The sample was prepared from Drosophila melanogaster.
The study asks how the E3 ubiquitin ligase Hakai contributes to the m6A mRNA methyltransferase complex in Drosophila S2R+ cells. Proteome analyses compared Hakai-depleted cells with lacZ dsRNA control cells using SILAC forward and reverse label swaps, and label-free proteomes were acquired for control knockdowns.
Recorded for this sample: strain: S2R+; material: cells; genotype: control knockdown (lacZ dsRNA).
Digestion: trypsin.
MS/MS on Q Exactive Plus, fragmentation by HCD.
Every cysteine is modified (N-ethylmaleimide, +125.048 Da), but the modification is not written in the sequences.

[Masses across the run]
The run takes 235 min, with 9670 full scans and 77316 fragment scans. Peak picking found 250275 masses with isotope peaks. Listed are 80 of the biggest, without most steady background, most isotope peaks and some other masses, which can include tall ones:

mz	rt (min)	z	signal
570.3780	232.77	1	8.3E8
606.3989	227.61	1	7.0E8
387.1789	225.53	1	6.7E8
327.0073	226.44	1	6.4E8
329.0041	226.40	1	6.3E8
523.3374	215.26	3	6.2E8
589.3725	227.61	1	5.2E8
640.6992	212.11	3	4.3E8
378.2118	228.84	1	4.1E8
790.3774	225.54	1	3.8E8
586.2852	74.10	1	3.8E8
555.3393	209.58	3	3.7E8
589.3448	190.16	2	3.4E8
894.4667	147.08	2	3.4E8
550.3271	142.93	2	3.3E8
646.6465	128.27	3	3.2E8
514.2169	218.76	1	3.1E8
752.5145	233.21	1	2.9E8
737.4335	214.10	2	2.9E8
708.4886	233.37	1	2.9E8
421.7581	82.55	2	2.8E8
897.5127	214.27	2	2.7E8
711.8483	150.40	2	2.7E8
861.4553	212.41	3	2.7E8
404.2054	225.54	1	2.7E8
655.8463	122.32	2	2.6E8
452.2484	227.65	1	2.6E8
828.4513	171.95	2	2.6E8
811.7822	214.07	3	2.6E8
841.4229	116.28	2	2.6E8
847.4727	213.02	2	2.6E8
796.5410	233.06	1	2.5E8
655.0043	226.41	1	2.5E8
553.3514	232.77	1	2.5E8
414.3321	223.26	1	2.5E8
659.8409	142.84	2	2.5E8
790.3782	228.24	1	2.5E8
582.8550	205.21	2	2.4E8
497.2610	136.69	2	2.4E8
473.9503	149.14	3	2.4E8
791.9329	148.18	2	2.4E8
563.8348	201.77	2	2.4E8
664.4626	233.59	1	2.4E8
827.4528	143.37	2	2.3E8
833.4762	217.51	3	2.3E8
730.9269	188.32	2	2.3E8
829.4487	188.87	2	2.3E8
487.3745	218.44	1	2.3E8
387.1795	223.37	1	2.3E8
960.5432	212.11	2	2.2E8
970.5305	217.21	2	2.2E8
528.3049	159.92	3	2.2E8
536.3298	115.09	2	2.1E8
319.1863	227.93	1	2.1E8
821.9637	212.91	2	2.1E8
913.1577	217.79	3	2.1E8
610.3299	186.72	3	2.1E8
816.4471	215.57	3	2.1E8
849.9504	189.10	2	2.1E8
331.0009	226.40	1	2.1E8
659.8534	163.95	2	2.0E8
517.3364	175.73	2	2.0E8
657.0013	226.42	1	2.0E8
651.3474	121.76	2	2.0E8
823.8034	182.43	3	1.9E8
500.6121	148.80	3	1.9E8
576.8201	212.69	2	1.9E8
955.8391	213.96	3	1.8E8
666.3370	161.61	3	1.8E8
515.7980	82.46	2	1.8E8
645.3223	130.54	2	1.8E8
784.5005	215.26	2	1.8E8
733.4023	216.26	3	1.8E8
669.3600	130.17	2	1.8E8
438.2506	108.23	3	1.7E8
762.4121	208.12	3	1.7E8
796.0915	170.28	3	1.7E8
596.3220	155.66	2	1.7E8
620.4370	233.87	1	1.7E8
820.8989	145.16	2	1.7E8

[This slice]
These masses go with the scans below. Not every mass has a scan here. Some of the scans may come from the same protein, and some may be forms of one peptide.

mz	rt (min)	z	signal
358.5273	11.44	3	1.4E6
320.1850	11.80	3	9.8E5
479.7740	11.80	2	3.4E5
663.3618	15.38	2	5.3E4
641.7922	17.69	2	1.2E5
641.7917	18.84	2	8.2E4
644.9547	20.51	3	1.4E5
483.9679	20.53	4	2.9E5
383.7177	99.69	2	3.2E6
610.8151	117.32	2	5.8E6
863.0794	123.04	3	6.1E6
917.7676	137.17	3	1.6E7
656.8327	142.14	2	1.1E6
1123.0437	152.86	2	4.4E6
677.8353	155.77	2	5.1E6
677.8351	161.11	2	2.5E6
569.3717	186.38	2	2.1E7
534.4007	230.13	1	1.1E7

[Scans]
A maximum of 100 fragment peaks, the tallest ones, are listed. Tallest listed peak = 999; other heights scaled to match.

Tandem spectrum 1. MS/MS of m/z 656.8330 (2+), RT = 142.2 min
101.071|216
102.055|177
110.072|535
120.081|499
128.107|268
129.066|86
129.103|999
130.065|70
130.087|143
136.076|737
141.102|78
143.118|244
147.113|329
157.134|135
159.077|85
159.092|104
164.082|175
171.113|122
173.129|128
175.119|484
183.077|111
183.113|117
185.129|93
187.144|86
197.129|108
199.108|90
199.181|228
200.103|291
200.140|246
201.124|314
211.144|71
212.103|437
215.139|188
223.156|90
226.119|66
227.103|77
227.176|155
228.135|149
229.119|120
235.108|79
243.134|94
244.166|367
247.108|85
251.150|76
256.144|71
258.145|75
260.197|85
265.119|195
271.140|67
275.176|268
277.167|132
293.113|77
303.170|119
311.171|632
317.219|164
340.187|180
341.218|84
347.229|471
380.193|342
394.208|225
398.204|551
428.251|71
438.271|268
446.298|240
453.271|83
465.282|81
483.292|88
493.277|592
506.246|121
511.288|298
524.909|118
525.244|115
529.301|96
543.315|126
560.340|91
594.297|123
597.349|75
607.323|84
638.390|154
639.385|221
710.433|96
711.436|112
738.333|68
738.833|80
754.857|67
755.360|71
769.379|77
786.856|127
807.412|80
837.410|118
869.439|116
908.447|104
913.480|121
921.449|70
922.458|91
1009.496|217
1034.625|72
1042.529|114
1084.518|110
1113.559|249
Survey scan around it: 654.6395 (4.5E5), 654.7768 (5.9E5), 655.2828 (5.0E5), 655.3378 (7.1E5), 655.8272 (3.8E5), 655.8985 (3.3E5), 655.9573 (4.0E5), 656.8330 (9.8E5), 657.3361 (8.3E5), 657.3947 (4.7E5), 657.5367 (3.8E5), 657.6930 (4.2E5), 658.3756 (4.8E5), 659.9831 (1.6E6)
Top hit: AQAEFTTEFLR
Match probability: 25%
Could also be: other [75%]
Source protein: Secretory carrier-associated membrane protein (Scamp, Q9NHD7), if the peptide is right
Peak assignments:
101.07	Q immonium
102.06	E immonium
120.08	F immonium
175.12	y1
183.08	b2-NH3
200.10	b2
271.14	b3
913.48	y7
1042.53	y8
1113.56	y9

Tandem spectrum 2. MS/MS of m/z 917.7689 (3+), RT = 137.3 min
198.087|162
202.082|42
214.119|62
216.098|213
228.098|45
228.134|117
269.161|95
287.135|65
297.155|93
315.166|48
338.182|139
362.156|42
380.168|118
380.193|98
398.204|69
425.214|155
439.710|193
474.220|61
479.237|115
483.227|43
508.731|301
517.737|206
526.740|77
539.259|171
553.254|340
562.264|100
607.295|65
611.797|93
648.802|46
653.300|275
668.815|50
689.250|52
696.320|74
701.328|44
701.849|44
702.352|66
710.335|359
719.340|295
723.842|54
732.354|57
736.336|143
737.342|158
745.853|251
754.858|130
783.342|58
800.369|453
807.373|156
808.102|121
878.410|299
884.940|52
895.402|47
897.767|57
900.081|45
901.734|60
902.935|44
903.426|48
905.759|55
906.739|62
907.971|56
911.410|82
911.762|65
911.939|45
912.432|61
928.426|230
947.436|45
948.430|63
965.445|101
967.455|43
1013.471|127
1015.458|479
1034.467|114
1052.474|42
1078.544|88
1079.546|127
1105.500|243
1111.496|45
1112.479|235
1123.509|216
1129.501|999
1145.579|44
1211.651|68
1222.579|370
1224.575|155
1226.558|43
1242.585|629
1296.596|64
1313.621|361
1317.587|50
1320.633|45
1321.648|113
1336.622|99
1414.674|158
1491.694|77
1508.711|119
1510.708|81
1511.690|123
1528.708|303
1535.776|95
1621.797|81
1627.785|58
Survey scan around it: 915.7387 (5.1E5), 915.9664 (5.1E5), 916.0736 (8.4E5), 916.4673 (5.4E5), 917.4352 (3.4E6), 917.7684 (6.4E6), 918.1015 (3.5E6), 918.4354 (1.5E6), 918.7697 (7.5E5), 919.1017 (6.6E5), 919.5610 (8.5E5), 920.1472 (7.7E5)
Top hit: NQHVQEAASSAVNTAINSQFNNSRY via the M+1 peak
Match probability: 99%
Source protein: Secretory carrier-associated membrane protein (Scamp, Q9NHD7)
Peak assignments:
198.09	NT-H2O internal
202.08	NS internal
214.12	VN internal
216.10	NT internal
228.13	VQ internal
287.14	NTA internal
297.16	VNT-H2O internal
315.17	VNT internal
338.18	y2
362.16	b3-H2O
380.17	b3
425.21	y3
439.71	b8 2+
474.22	b9-H2O 2+
479.24	b4
483.23	b9 2+
517.74	b10-H2O 2+
526.74	b10 2+
539.26	y4
553.25	b11-H2O 2+
562.26	b11 2+
607.30	b5
611.80	b12 2+
648.80	y11-NH3 2+
653.30	y5
668.82	b13 2+
710.34	b14-H2O 2+
719.34	b14 2+
736.34	b6
737.34	b6 iso1
745.85	b15-H2O 2+
754.86	b15 2+
783.34	y6-NH3
800.37	y6
807.37	b7
878.41	b8
902.94	b18-H2O 2+
903.43	b18-NH3 2+
911.41	y7-NH3
911.76	prec-NH3 3+
911.94	b18 2+
928.43	y7
947.44	b9-H2O
965.45	b9
967.46	b19-NH3 2+
1015.46	y8
1034.47	b10-H2O
1052.47	b10
1105.50	b11-H2O
1111.50	y9-H2O
1112.48	y9-NH3
1123.51	b11
1129.50	y9
1222.58	b12
1224.58	y10-H2O
1242.59	y10
1296.60	y11-NH3
1313.62	y11
1336.62	b13
1414.67	y12
1491.69	b15-NH3
1508.71	b15
1510.71	y13-H2O
1511.69	y13-NH3
1528.71	y13
1621.80	b16
1627.79	y14

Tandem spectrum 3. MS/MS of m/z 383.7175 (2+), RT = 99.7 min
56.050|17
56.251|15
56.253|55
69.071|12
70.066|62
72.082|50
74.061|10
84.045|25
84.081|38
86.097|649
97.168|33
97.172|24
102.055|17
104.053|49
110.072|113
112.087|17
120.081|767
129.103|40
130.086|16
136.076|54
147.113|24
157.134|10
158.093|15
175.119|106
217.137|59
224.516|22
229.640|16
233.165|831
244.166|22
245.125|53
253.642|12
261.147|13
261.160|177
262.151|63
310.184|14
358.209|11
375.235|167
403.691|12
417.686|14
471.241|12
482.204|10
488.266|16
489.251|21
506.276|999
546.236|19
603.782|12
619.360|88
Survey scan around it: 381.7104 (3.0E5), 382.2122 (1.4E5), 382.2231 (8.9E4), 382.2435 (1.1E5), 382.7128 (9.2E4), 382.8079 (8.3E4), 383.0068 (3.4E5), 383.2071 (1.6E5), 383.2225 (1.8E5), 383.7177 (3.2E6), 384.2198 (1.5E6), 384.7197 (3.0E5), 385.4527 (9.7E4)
Top hit: FKMVGGK
Match probability: 25%
Could also be: other [75%]
Source protein: RE10908p (Dmel\CG8613, Q5BIA9), if the peptide is right
Peak assignments:
72.08	V immonium
84.08	K-NH3 immonium
104.05	M immonium
120.08	F immonium
129.10	y1-H2O
130.09	y1-NH3
147.11	y1
253.64	b4 2+
261.16	y3
310.18	y6 2+
488.27	b4-H2O
489.25	b4-NH3
506.28	b4
619.36	y6

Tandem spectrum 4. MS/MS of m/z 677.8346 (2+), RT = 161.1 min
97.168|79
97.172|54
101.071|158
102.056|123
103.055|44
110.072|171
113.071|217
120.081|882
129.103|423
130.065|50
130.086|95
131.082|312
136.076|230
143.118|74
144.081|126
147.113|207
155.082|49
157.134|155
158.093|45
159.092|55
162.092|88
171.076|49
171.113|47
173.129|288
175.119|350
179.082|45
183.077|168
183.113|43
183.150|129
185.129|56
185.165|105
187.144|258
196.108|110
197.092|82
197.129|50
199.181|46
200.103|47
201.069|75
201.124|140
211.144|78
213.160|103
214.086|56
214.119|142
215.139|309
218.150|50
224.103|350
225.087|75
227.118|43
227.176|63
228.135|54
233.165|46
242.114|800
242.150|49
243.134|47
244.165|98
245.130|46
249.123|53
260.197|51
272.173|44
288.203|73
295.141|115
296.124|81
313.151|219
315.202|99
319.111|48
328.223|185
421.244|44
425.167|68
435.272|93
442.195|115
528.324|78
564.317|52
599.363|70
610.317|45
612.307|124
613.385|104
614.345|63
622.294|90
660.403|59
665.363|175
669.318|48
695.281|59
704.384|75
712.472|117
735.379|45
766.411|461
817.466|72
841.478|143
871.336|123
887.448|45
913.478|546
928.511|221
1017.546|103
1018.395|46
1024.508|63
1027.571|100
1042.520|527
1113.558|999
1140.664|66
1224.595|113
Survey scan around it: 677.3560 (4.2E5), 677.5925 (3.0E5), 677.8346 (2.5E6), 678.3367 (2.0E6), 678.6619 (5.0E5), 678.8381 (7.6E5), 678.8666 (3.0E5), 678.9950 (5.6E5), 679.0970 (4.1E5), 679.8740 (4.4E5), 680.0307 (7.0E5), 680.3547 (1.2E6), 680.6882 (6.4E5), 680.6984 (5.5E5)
Top hit: (ac)-AQAEFTTEFLR
Match probability: 75%
Could also be: other [25%]
Source protein: Secretory carrier-associated membrane protein (Scamp, Q9NHD7), if the peptide is right
Peak assignments:
101.07	Q immonium
102.06	E immonium
120.08	F immonium
158.09	y1-NH3
175.12	y1
200.10	QA internal
214.12	a2
224.10	b2-H2O
225.09	b2-NH3
242.11	b2
249.12	FT internal
288.20	y2
295.14	b3-H2O
296.12	b3-NH3
313.15	b3
425.17	b4-NH3
435.27	y3
442.20	b4
564.32	y4
612.31	y10-H2O 2+
665.36	y5
669.32	prec-NH3 2+
766.41	y6
913.48	y7
1024.51	y8-H2O
1042.52	y8
1113.56	y9
1224.60	y10-NH3

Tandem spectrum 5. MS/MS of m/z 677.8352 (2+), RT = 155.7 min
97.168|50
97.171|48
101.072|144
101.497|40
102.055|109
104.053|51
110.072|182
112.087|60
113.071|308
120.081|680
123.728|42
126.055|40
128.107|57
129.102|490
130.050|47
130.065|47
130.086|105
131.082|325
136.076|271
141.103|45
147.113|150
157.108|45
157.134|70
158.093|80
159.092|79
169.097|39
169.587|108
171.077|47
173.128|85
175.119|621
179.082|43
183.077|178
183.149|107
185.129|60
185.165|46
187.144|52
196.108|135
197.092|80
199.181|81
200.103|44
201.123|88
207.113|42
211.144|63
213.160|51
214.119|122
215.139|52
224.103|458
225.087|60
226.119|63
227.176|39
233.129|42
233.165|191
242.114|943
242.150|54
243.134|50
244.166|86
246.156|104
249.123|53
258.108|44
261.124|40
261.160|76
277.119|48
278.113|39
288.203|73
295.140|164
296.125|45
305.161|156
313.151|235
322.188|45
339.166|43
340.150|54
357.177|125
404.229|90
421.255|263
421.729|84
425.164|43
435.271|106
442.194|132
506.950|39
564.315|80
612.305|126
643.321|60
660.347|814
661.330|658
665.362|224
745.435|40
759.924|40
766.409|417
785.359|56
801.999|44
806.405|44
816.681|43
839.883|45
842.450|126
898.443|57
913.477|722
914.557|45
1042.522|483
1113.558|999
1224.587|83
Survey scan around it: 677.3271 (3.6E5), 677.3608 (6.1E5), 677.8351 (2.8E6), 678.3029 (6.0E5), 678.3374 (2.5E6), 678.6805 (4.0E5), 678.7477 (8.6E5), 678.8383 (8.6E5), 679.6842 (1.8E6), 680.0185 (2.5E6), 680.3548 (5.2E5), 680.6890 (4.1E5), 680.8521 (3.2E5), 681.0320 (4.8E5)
Top hit: (ac)-AQAEFTTEFLR
Match probability: 80%
Could also be: other [20%]
Source protein: Secretory carrier-associated membrane protein (Scamp, Q9NHD7), if the peptide is right
Peak assignments:
101.07	Q immonium
102.06	E immonium
112.09	R-NH3 immonium
120.08	F immonium
157.11	y1-H2O
158.09	y1-NH3
175.12	y1
200.10	QA internal
214.12	a2
224.10	b2-H2O
225.09	b2-NH3
233.17	FL-CO internal
242.11	b2
249.12	FT internal
261.16	FL internal
277.12	EF internal
288.20	y2
295.14	b3-H2O
296.13	b3-NH3
313.15	b3
425.16	b4-NH3
435.27	y3
442.19	b4
564.32	y4
612.31	y10-H2O 2+
665.36	y5
766.41	y6
913.48	y7
1042.52	y8
1113.56	y9
1224.59	y10-NH3

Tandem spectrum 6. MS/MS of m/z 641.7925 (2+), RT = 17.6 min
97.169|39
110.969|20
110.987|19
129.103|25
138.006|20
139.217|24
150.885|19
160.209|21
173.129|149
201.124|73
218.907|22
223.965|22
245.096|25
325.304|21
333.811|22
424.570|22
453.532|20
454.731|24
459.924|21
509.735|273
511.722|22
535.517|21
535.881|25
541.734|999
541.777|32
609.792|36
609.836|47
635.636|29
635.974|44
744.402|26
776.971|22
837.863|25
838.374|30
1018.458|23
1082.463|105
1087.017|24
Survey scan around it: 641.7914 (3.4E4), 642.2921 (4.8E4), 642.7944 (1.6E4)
Top hit: TVSGFCEMGVK
Match probability: 35%
Could also be: other [65%]
Source protein: Seminal fluid protein 35C (Sfp35C, B4ZJ98), if the peptide is right
Peak assignments:
129.10	y1-H2O
173.13	a2
201.12	b2
541.73	y9 2+
1082.46	y9

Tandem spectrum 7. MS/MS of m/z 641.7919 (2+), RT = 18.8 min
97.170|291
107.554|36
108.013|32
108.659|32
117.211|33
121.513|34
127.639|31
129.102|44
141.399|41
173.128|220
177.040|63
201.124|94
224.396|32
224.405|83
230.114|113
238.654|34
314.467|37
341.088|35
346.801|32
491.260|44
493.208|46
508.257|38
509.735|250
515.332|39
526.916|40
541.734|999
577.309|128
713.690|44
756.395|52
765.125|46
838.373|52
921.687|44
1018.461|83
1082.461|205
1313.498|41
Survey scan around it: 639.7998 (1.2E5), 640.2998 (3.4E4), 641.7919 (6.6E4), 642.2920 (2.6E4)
Top hit: TVSGFCEMGVK
Match probability: 50%
Could also be: other [50%]
Source protein: Seminal fluid protein 35C (Sfp35C, B4ZJ98), if the peptide is right
Peak assignments:
129.10	y1-H2O
173.13	a2
201.12	b2
541.73	y9 2+
1082.46	y9

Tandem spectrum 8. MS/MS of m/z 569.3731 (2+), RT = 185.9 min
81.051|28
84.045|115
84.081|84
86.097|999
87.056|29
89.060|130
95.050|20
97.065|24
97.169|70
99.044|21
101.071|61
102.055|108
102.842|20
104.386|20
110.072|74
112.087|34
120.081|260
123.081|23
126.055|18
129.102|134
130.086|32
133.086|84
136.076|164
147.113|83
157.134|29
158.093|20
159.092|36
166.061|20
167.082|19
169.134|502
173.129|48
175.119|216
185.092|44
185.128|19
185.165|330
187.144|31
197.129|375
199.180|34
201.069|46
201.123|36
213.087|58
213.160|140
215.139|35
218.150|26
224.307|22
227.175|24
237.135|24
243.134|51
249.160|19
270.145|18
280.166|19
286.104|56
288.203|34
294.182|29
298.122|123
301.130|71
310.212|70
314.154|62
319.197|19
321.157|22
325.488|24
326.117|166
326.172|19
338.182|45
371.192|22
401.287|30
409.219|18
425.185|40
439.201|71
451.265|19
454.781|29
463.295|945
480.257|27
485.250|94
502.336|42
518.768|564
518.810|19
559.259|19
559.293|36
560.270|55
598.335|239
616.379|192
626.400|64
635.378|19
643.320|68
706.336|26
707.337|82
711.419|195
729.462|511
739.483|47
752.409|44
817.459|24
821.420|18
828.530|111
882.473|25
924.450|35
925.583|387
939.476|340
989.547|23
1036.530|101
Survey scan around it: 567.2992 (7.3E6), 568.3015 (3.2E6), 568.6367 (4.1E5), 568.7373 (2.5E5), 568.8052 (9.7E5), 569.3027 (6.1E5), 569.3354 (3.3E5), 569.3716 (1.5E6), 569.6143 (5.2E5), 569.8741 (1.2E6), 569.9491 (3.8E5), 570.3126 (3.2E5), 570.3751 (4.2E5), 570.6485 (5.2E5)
Top hit: LVPVLNTILR
Match probability: 99%
Source protein: FI04457p (GCC185, Q9VGE4)
Peak assignments:
86.10	L/I immonium
87.06	N immonium
112.09	R-NH3 immonium
158.09	y1-NH3
175.12	y1
185.17	a2
213.16	b2
288.20	y2
310.21	b3
401.29	y3
454.78	y8-NH3 2+
463.30	y8 2+
502.34	y4
616.38	y5
729.46	y6
828.53	y7
925.58	y8

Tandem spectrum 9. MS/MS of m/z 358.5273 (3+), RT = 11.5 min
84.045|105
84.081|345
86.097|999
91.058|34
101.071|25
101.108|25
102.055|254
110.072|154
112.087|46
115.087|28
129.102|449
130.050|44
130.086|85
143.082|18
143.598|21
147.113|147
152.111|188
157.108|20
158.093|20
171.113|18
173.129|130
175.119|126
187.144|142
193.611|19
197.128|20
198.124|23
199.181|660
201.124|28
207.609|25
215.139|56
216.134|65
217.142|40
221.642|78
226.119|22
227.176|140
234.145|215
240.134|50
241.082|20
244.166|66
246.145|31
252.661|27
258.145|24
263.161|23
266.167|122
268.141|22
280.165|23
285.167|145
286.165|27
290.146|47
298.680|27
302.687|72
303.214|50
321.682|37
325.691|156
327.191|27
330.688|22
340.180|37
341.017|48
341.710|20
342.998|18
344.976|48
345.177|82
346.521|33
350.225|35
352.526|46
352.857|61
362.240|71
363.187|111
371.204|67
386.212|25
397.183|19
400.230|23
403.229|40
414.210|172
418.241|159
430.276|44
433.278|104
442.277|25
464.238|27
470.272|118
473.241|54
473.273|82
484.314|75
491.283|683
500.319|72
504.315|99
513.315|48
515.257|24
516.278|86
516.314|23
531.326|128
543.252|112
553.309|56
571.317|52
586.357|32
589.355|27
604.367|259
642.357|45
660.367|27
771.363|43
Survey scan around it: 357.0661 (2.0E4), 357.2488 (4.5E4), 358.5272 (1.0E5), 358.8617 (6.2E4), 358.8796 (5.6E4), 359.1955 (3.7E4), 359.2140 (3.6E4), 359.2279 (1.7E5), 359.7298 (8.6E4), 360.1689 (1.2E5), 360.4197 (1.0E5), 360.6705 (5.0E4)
Top hit: RQEELDRK
Match probability: 99%
Source protein: Secretory carrier-associated membrane protein (Scamp, Q9NHD7)
Peak assignments:
84.05	E-H2O immonium
84.08	K-NH3 immonium
86.10	L/I immonium
101.07	Q immonium
101.11	K immonium
102.06	E immonium
112.09	R-NH3 immonium
129.10	y1-H2O
130.09	y1-NH3
143.60	y2-NH3 2+
147.11	y1
152.11	y2 2+
207.61	b3 2+
266.17	y4 2+
268.14	b2-NH3
285.17	b2
303.21	y2
321.68	y5-H2O 2+
330.69	y5 2+
352.53	prec-H2O 3+
352.86	prec-NH3 3+
386.21	a3
397.18	b3-NH3
400.23	y3-H2O
414.21	b3
418.24	y3
464.24	b7 2+
513.32	y4-H2O
515.26	a4
531.33	y4
543.25	b4
642.36	y5-H2O
660.37	y5
771.36	b6

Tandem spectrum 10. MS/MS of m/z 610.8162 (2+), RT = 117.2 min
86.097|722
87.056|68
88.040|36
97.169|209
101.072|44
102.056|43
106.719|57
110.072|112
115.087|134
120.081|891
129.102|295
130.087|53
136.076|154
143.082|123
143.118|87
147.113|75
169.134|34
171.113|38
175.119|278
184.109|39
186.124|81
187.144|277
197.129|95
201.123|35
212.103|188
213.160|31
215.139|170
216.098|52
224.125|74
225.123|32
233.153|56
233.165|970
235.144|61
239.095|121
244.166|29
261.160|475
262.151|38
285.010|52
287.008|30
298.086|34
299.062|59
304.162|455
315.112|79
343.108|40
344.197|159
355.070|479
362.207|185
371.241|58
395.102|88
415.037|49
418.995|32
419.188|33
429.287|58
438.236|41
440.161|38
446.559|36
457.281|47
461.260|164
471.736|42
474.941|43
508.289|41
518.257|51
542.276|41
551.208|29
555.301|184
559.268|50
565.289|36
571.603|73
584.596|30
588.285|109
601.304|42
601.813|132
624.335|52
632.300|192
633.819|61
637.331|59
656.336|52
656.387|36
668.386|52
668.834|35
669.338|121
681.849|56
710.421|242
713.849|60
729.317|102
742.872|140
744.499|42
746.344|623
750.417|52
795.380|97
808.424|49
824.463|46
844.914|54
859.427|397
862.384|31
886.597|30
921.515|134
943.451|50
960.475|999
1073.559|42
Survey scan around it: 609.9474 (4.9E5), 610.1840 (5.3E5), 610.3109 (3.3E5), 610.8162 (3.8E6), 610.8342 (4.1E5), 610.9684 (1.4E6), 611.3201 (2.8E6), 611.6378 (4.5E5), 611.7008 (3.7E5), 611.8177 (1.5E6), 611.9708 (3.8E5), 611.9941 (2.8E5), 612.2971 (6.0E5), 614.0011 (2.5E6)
Top hit: FLTLNNVDER
Match probability: 99%
Source protein: FI04457p (GCC185, Q9VGE4)
Peak assignments:
86.10	L/I immonium
87.06	N immonium
88.04	D immonium
102.06	E immonium
120.08	F immonium
175.12	y1
187.14	LT-CO internal
197.13	LT-H2O internal
215.14	LT internal
233.17	a2
261.16	b2
304.16	y2
344.20	b3-H2O
362.21	b3
419.19	y3
457.28	b4-H2O
471.74	y8-H2O 2+
518.26	y4
601.81	prec-H2O 2+
632.30	y5
729.32	y6-NH3
746.34	y6
859.43	y7
943.45	y8-NH3
960.48	y8
1073.56	y9

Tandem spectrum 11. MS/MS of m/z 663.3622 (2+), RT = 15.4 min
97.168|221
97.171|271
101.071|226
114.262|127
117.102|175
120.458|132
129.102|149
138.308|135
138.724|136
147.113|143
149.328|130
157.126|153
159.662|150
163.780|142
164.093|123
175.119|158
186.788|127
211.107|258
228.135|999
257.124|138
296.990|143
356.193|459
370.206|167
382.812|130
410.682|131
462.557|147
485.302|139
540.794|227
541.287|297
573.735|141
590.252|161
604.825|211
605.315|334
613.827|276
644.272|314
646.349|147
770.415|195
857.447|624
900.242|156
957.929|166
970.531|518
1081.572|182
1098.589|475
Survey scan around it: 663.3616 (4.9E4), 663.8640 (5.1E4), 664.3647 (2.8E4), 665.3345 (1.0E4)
Top hit: not identified

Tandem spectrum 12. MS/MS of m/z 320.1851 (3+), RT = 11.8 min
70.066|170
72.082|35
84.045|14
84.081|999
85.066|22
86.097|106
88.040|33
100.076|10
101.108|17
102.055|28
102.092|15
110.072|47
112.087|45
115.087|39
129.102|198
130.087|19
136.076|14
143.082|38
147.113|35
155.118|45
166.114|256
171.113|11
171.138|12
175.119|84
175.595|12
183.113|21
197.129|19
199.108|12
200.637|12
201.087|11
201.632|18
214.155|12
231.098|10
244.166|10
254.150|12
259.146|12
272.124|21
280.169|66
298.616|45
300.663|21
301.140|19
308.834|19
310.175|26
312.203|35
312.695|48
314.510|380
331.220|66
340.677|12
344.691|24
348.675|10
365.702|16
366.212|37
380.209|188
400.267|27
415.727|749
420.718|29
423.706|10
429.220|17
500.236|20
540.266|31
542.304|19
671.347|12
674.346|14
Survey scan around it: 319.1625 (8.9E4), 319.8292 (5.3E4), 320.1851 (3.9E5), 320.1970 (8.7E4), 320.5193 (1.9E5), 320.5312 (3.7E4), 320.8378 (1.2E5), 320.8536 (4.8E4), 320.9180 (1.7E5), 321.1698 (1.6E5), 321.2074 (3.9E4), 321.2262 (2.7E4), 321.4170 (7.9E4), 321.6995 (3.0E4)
Top hit: KAAELDRR
Match probability: 99%
Source protein: Secretory carrier-associated membrane protein (Scamp, Q9NHD7)
Peak assignments:
84.05	E-H2O immonium
84.08	K-NH3 immonium
86.10	L/I immonium
88.04	D immonium
101.11	a1
102.06	E immonium
112.09	R-NH3 immonium
115.09	AA-CO internal
143.08	AA internal
166.11	y2 2+
175.12	y1
183.11	b2-NH3
201.09	AE internal
254.15	b3-NH3
272.12	AAE internal
280.17	y4 2+
314.51	prec-NH3 3+
331.22	y2
344.69	y5 2+
380.21	y6 2+
415.73	y7 2+
429.22	y3-NH3
542.30	y4-NH3
671.35	y5-NH3

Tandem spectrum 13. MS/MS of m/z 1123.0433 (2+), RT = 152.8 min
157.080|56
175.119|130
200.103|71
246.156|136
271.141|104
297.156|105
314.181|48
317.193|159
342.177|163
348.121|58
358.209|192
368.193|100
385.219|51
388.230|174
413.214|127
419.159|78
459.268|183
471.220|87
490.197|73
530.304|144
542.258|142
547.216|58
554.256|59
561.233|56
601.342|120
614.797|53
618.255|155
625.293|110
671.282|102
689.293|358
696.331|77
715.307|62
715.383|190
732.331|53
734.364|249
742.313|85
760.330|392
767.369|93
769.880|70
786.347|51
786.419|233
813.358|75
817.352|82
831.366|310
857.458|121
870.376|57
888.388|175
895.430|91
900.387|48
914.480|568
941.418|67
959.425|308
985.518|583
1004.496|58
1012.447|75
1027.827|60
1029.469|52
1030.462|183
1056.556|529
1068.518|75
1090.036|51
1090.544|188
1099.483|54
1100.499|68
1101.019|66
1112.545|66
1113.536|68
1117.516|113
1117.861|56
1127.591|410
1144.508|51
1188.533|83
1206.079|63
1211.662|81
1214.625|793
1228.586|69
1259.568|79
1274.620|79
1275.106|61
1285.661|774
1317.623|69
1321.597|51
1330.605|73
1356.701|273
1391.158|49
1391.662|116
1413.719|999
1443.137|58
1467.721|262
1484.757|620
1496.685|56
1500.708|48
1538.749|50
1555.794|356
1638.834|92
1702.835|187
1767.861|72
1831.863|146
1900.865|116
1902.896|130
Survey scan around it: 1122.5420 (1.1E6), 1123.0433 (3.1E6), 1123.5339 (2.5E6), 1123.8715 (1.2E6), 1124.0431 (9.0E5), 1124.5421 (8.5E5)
Top hit: no confident match
Several fragments fit a peptide of similar m/z: AAGAAAEM(ox)AAGAASAAAGAANAAAAAAR, 2+, precursor 1122.54. Ions: y1 175.12, b3 200.10, y2 246.16, b4 271.14, y3 317.19, b5 342.18, y4 388.23, b6 413.21, y5 459.27, y6 530.30, b7 542.26, y7 601.34, b8 689.29, y8 715.38, b9 760.33, y9 786.42, b10 831.37, y10 857.46, b11 888.39, y11 914.48, b12 959.43, y12 985.52, b13 1030.46, y13 1056.56, y14 1127.59, b15 1188.53, y15 1214.63, b16 1259.57, y16 1285.66, b17 1330.61, y17 1356.70, y18 1413.72, y19 1484.76, y20 1555.79, y21 1702.84, y22 1831.86, y23 1902.90

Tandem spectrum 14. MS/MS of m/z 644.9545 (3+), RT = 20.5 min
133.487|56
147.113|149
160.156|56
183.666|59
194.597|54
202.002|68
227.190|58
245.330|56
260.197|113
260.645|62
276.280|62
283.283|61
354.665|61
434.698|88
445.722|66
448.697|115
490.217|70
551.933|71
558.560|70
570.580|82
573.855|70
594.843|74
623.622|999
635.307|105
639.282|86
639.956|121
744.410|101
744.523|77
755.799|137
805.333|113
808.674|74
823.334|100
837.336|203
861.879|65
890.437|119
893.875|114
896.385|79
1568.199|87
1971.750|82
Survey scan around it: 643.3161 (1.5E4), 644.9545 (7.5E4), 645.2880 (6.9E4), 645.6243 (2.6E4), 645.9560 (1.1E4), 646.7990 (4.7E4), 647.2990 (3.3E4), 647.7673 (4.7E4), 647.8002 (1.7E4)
Top hit: SEEREQHM(ox)HNSEYLK
Match probability: 90%
Source protein: FI04457p (GCC185, Q9VGE4)
Peak assignments:
147.11	y1
260.20	y2
445.72	y7 2+
448.70	b7 2+
623.62	prec-CH4SO 3+
639.28	prec-NH3 3+
755.80	b12 2+
837.34	b13 2+
890.44	y7
893.88	b14 2+
896.39	b7

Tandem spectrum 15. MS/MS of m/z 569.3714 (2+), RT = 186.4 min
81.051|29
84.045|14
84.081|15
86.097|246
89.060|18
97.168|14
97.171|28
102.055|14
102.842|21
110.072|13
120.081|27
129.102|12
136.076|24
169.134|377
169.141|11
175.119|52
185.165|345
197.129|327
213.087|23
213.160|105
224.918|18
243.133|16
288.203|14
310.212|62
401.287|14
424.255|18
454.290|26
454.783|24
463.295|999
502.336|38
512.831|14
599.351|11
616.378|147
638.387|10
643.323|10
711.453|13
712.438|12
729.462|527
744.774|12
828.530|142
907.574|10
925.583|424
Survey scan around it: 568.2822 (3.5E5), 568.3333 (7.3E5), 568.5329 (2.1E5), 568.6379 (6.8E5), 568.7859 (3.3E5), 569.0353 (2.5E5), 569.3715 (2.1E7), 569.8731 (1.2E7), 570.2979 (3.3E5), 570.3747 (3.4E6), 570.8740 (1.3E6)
The same precursor as scan 8 and at about the same time. Shared peaks include scan 8's y2, y3, y4, y5, y6, y7, y8 and y8 2+.
Top hit: LVPVLNTILR
Match probability: 99%
Source protein: FI04457p (GCC185, Q9VGE4)
Peak assignments:
86.10	L/I immonium
169.13	VP-CO internal
175.12	y1
185.17	a2
197.13	VP internal
213.16	b2
288.20	y2
310.21	b3
401.29	y3
424.26	PVLN internal
454.29	y8-H2O 2+
454.78	y8-NH3 2+
463.30	y8 2+
502.34	y4
512.83	y9 2+
599.35	y5-NH3
616.38	y5
638.39	PVLNTI internal
711.45	y6-H2O
712.44	y6-NH3
729.46	y6
828.53	y7
907.57	y8-H2O
925.58	y8

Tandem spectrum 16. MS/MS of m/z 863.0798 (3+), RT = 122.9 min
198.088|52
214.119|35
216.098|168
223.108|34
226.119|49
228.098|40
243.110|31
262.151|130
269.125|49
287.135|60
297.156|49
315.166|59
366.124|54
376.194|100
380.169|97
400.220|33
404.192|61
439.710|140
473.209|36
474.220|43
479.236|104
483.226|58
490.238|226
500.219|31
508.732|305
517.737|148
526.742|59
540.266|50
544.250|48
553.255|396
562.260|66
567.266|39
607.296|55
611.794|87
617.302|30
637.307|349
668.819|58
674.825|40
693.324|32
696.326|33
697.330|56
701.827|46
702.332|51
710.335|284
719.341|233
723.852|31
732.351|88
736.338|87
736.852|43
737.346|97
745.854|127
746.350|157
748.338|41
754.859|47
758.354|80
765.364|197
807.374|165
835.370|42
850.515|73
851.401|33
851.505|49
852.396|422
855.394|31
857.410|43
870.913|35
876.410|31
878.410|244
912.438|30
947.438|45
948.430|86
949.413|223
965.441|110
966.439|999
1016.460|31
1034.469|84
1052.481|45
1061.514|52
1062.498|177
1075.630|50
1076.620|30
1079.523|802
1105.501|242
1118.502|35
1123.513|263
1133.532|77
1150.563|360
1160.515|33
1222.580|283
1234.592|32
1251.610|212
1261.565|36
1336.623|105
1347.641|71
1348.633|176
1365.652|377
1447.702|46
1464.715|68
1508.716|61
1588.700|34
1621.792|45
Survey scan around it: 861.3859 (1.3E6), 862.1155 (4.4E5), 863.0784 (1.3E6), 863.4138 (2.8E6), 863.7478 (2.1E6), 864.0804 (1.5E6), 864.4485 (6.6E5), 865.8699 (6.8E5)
Top hit: NQHVQEAASSAVNTAINSQFNNSR
Match probability: 99%
Source protein: Secretory carrier-associated membrane protein (Scamp, Q9NHD7)
Peak assignments:
198.09	NT-H2O internal
214.12	VN internal
216.10	NT internal
243.11	b2
262.15	y2
269.13	NTA-H2O internal
287.14	NTA internal
297.16	VNT-H2O internal
315.17	VNT internal
376.19	y3
380.17	b3
400.22	NTAI internal
404.19	b7 2+
439.71	b8 2+
473.21	y4-NH3
474.22	b9-H2O 2+
479.24	b4
483.23	b9 2+
490.24	y4
517.74	b10-H2O 2+
526.74	b10 2+
540.27	y9 2+
553.26	b11-H2O 2+
562.26	b11 2+
567.27	y10-NH3 2+
607.30	b5
611.79	b12 2+
617.30	y11-H2O 2+
637.31	y5
668.82	b13 2+
710.34	b14-H2O 2+
719.34	b14 2+
723.85	y13-H2O 2+
736.34	b6
745.85	b15-H2O 2+
746.35	b15-NH3 2+
748.34	y6-NH3
754.86	b15 2+
765.36	y6
807.37	b7
835.37	y7-NH3
852.40	y7
857.41	prec-NH3 3+
878.41	b8
947.44	b9-H2O
949.41	y8-NH3
965.44	b9
966.44	y8
1034.47	b10-H2O
1052.48	b10
1061.51	y9-H2O
1062.50	y9-NH3
1079.52	y9
1105.50	b11-H2O
1123.51	b11
1133.53	y10-NH3
1150.56	y10
1222.58	b12
1234.59	y11-NH3
1251.61	y11
1336.62	b13
1347.64	y12-H2O
1348.63	y12-NH3
1365.65	y12
1447.70	y13-NH3
1464.72	y13
1508.72	b15
1621.79	b16

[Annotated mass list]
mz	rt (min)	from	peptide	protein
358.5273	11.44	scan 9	RQEELDRK	Scamp
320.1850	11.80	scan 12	KAAELDRR	Scamp
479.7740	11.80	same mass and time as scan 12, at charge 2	KAAELDRR	Scamp
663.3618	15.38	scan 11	unassigned	-
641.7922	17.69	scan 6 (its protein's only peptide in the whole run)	TVSGFCEMGVK (only a guess)	Sfp35C, if the peptide is right (rests on one peptide)
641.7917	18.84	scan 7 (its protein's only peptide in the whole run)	TVSGFCEMGVK (uncertain)	Sfp35C, if the peptide is right (rests on one peptide)
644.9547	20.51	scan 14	SEEREQHM(ox)HNSEYLK	GCC185
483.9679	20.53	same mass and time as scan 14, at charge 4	SEEREQHM(ox)HNSEYLK	GCC185
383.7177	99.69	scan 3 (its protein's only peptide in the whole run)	FKMVGGK (only a guess)	RE10908p (Q5BIA9), if the peptide is right (rests on one peptide)
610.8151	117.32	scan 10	FLTLNNVDER	GCC185
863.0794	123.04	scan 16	NQHVQEAASSAVNTAINSQFNNSR	Scamp
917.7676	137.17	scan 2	NQHVQEAASSAVNTAINSQFNNSRY via the M+1 peak	Scamp
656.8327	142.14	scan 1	AQAEFTTEFLR (only a guess)	Scamp, if the peptide is right
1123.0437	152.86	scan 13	unassigned	-
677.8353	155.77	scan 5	(ac)-AQAEFTTEFLR (uncertain)	Scamp, if the peptide is right
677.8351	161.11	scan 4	(ac)-AQAEFTTEFLR (uncertain)	Scamp, if the peptide is right
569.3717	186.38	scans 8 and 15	LVPVLNTILR	GCC185
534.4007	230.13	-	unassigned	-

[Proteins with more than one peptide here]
- Scans 2, 9, 12 and 16: 4 peptides of Secretory carrier-associated membrane protein (Scamp, Q9NHD7). These scans cover residues 99-113 and 319-343 of its 343 residues. Scans 1, 4 and 5 may belong here too.
- Scans 8, 10, 14 and 15: 3 peptides of FI04457p (GCC185, Q9VGE4). These scans cover residues 1050-1064, 1070-1079 and 1082-1091 of its 1135 residues.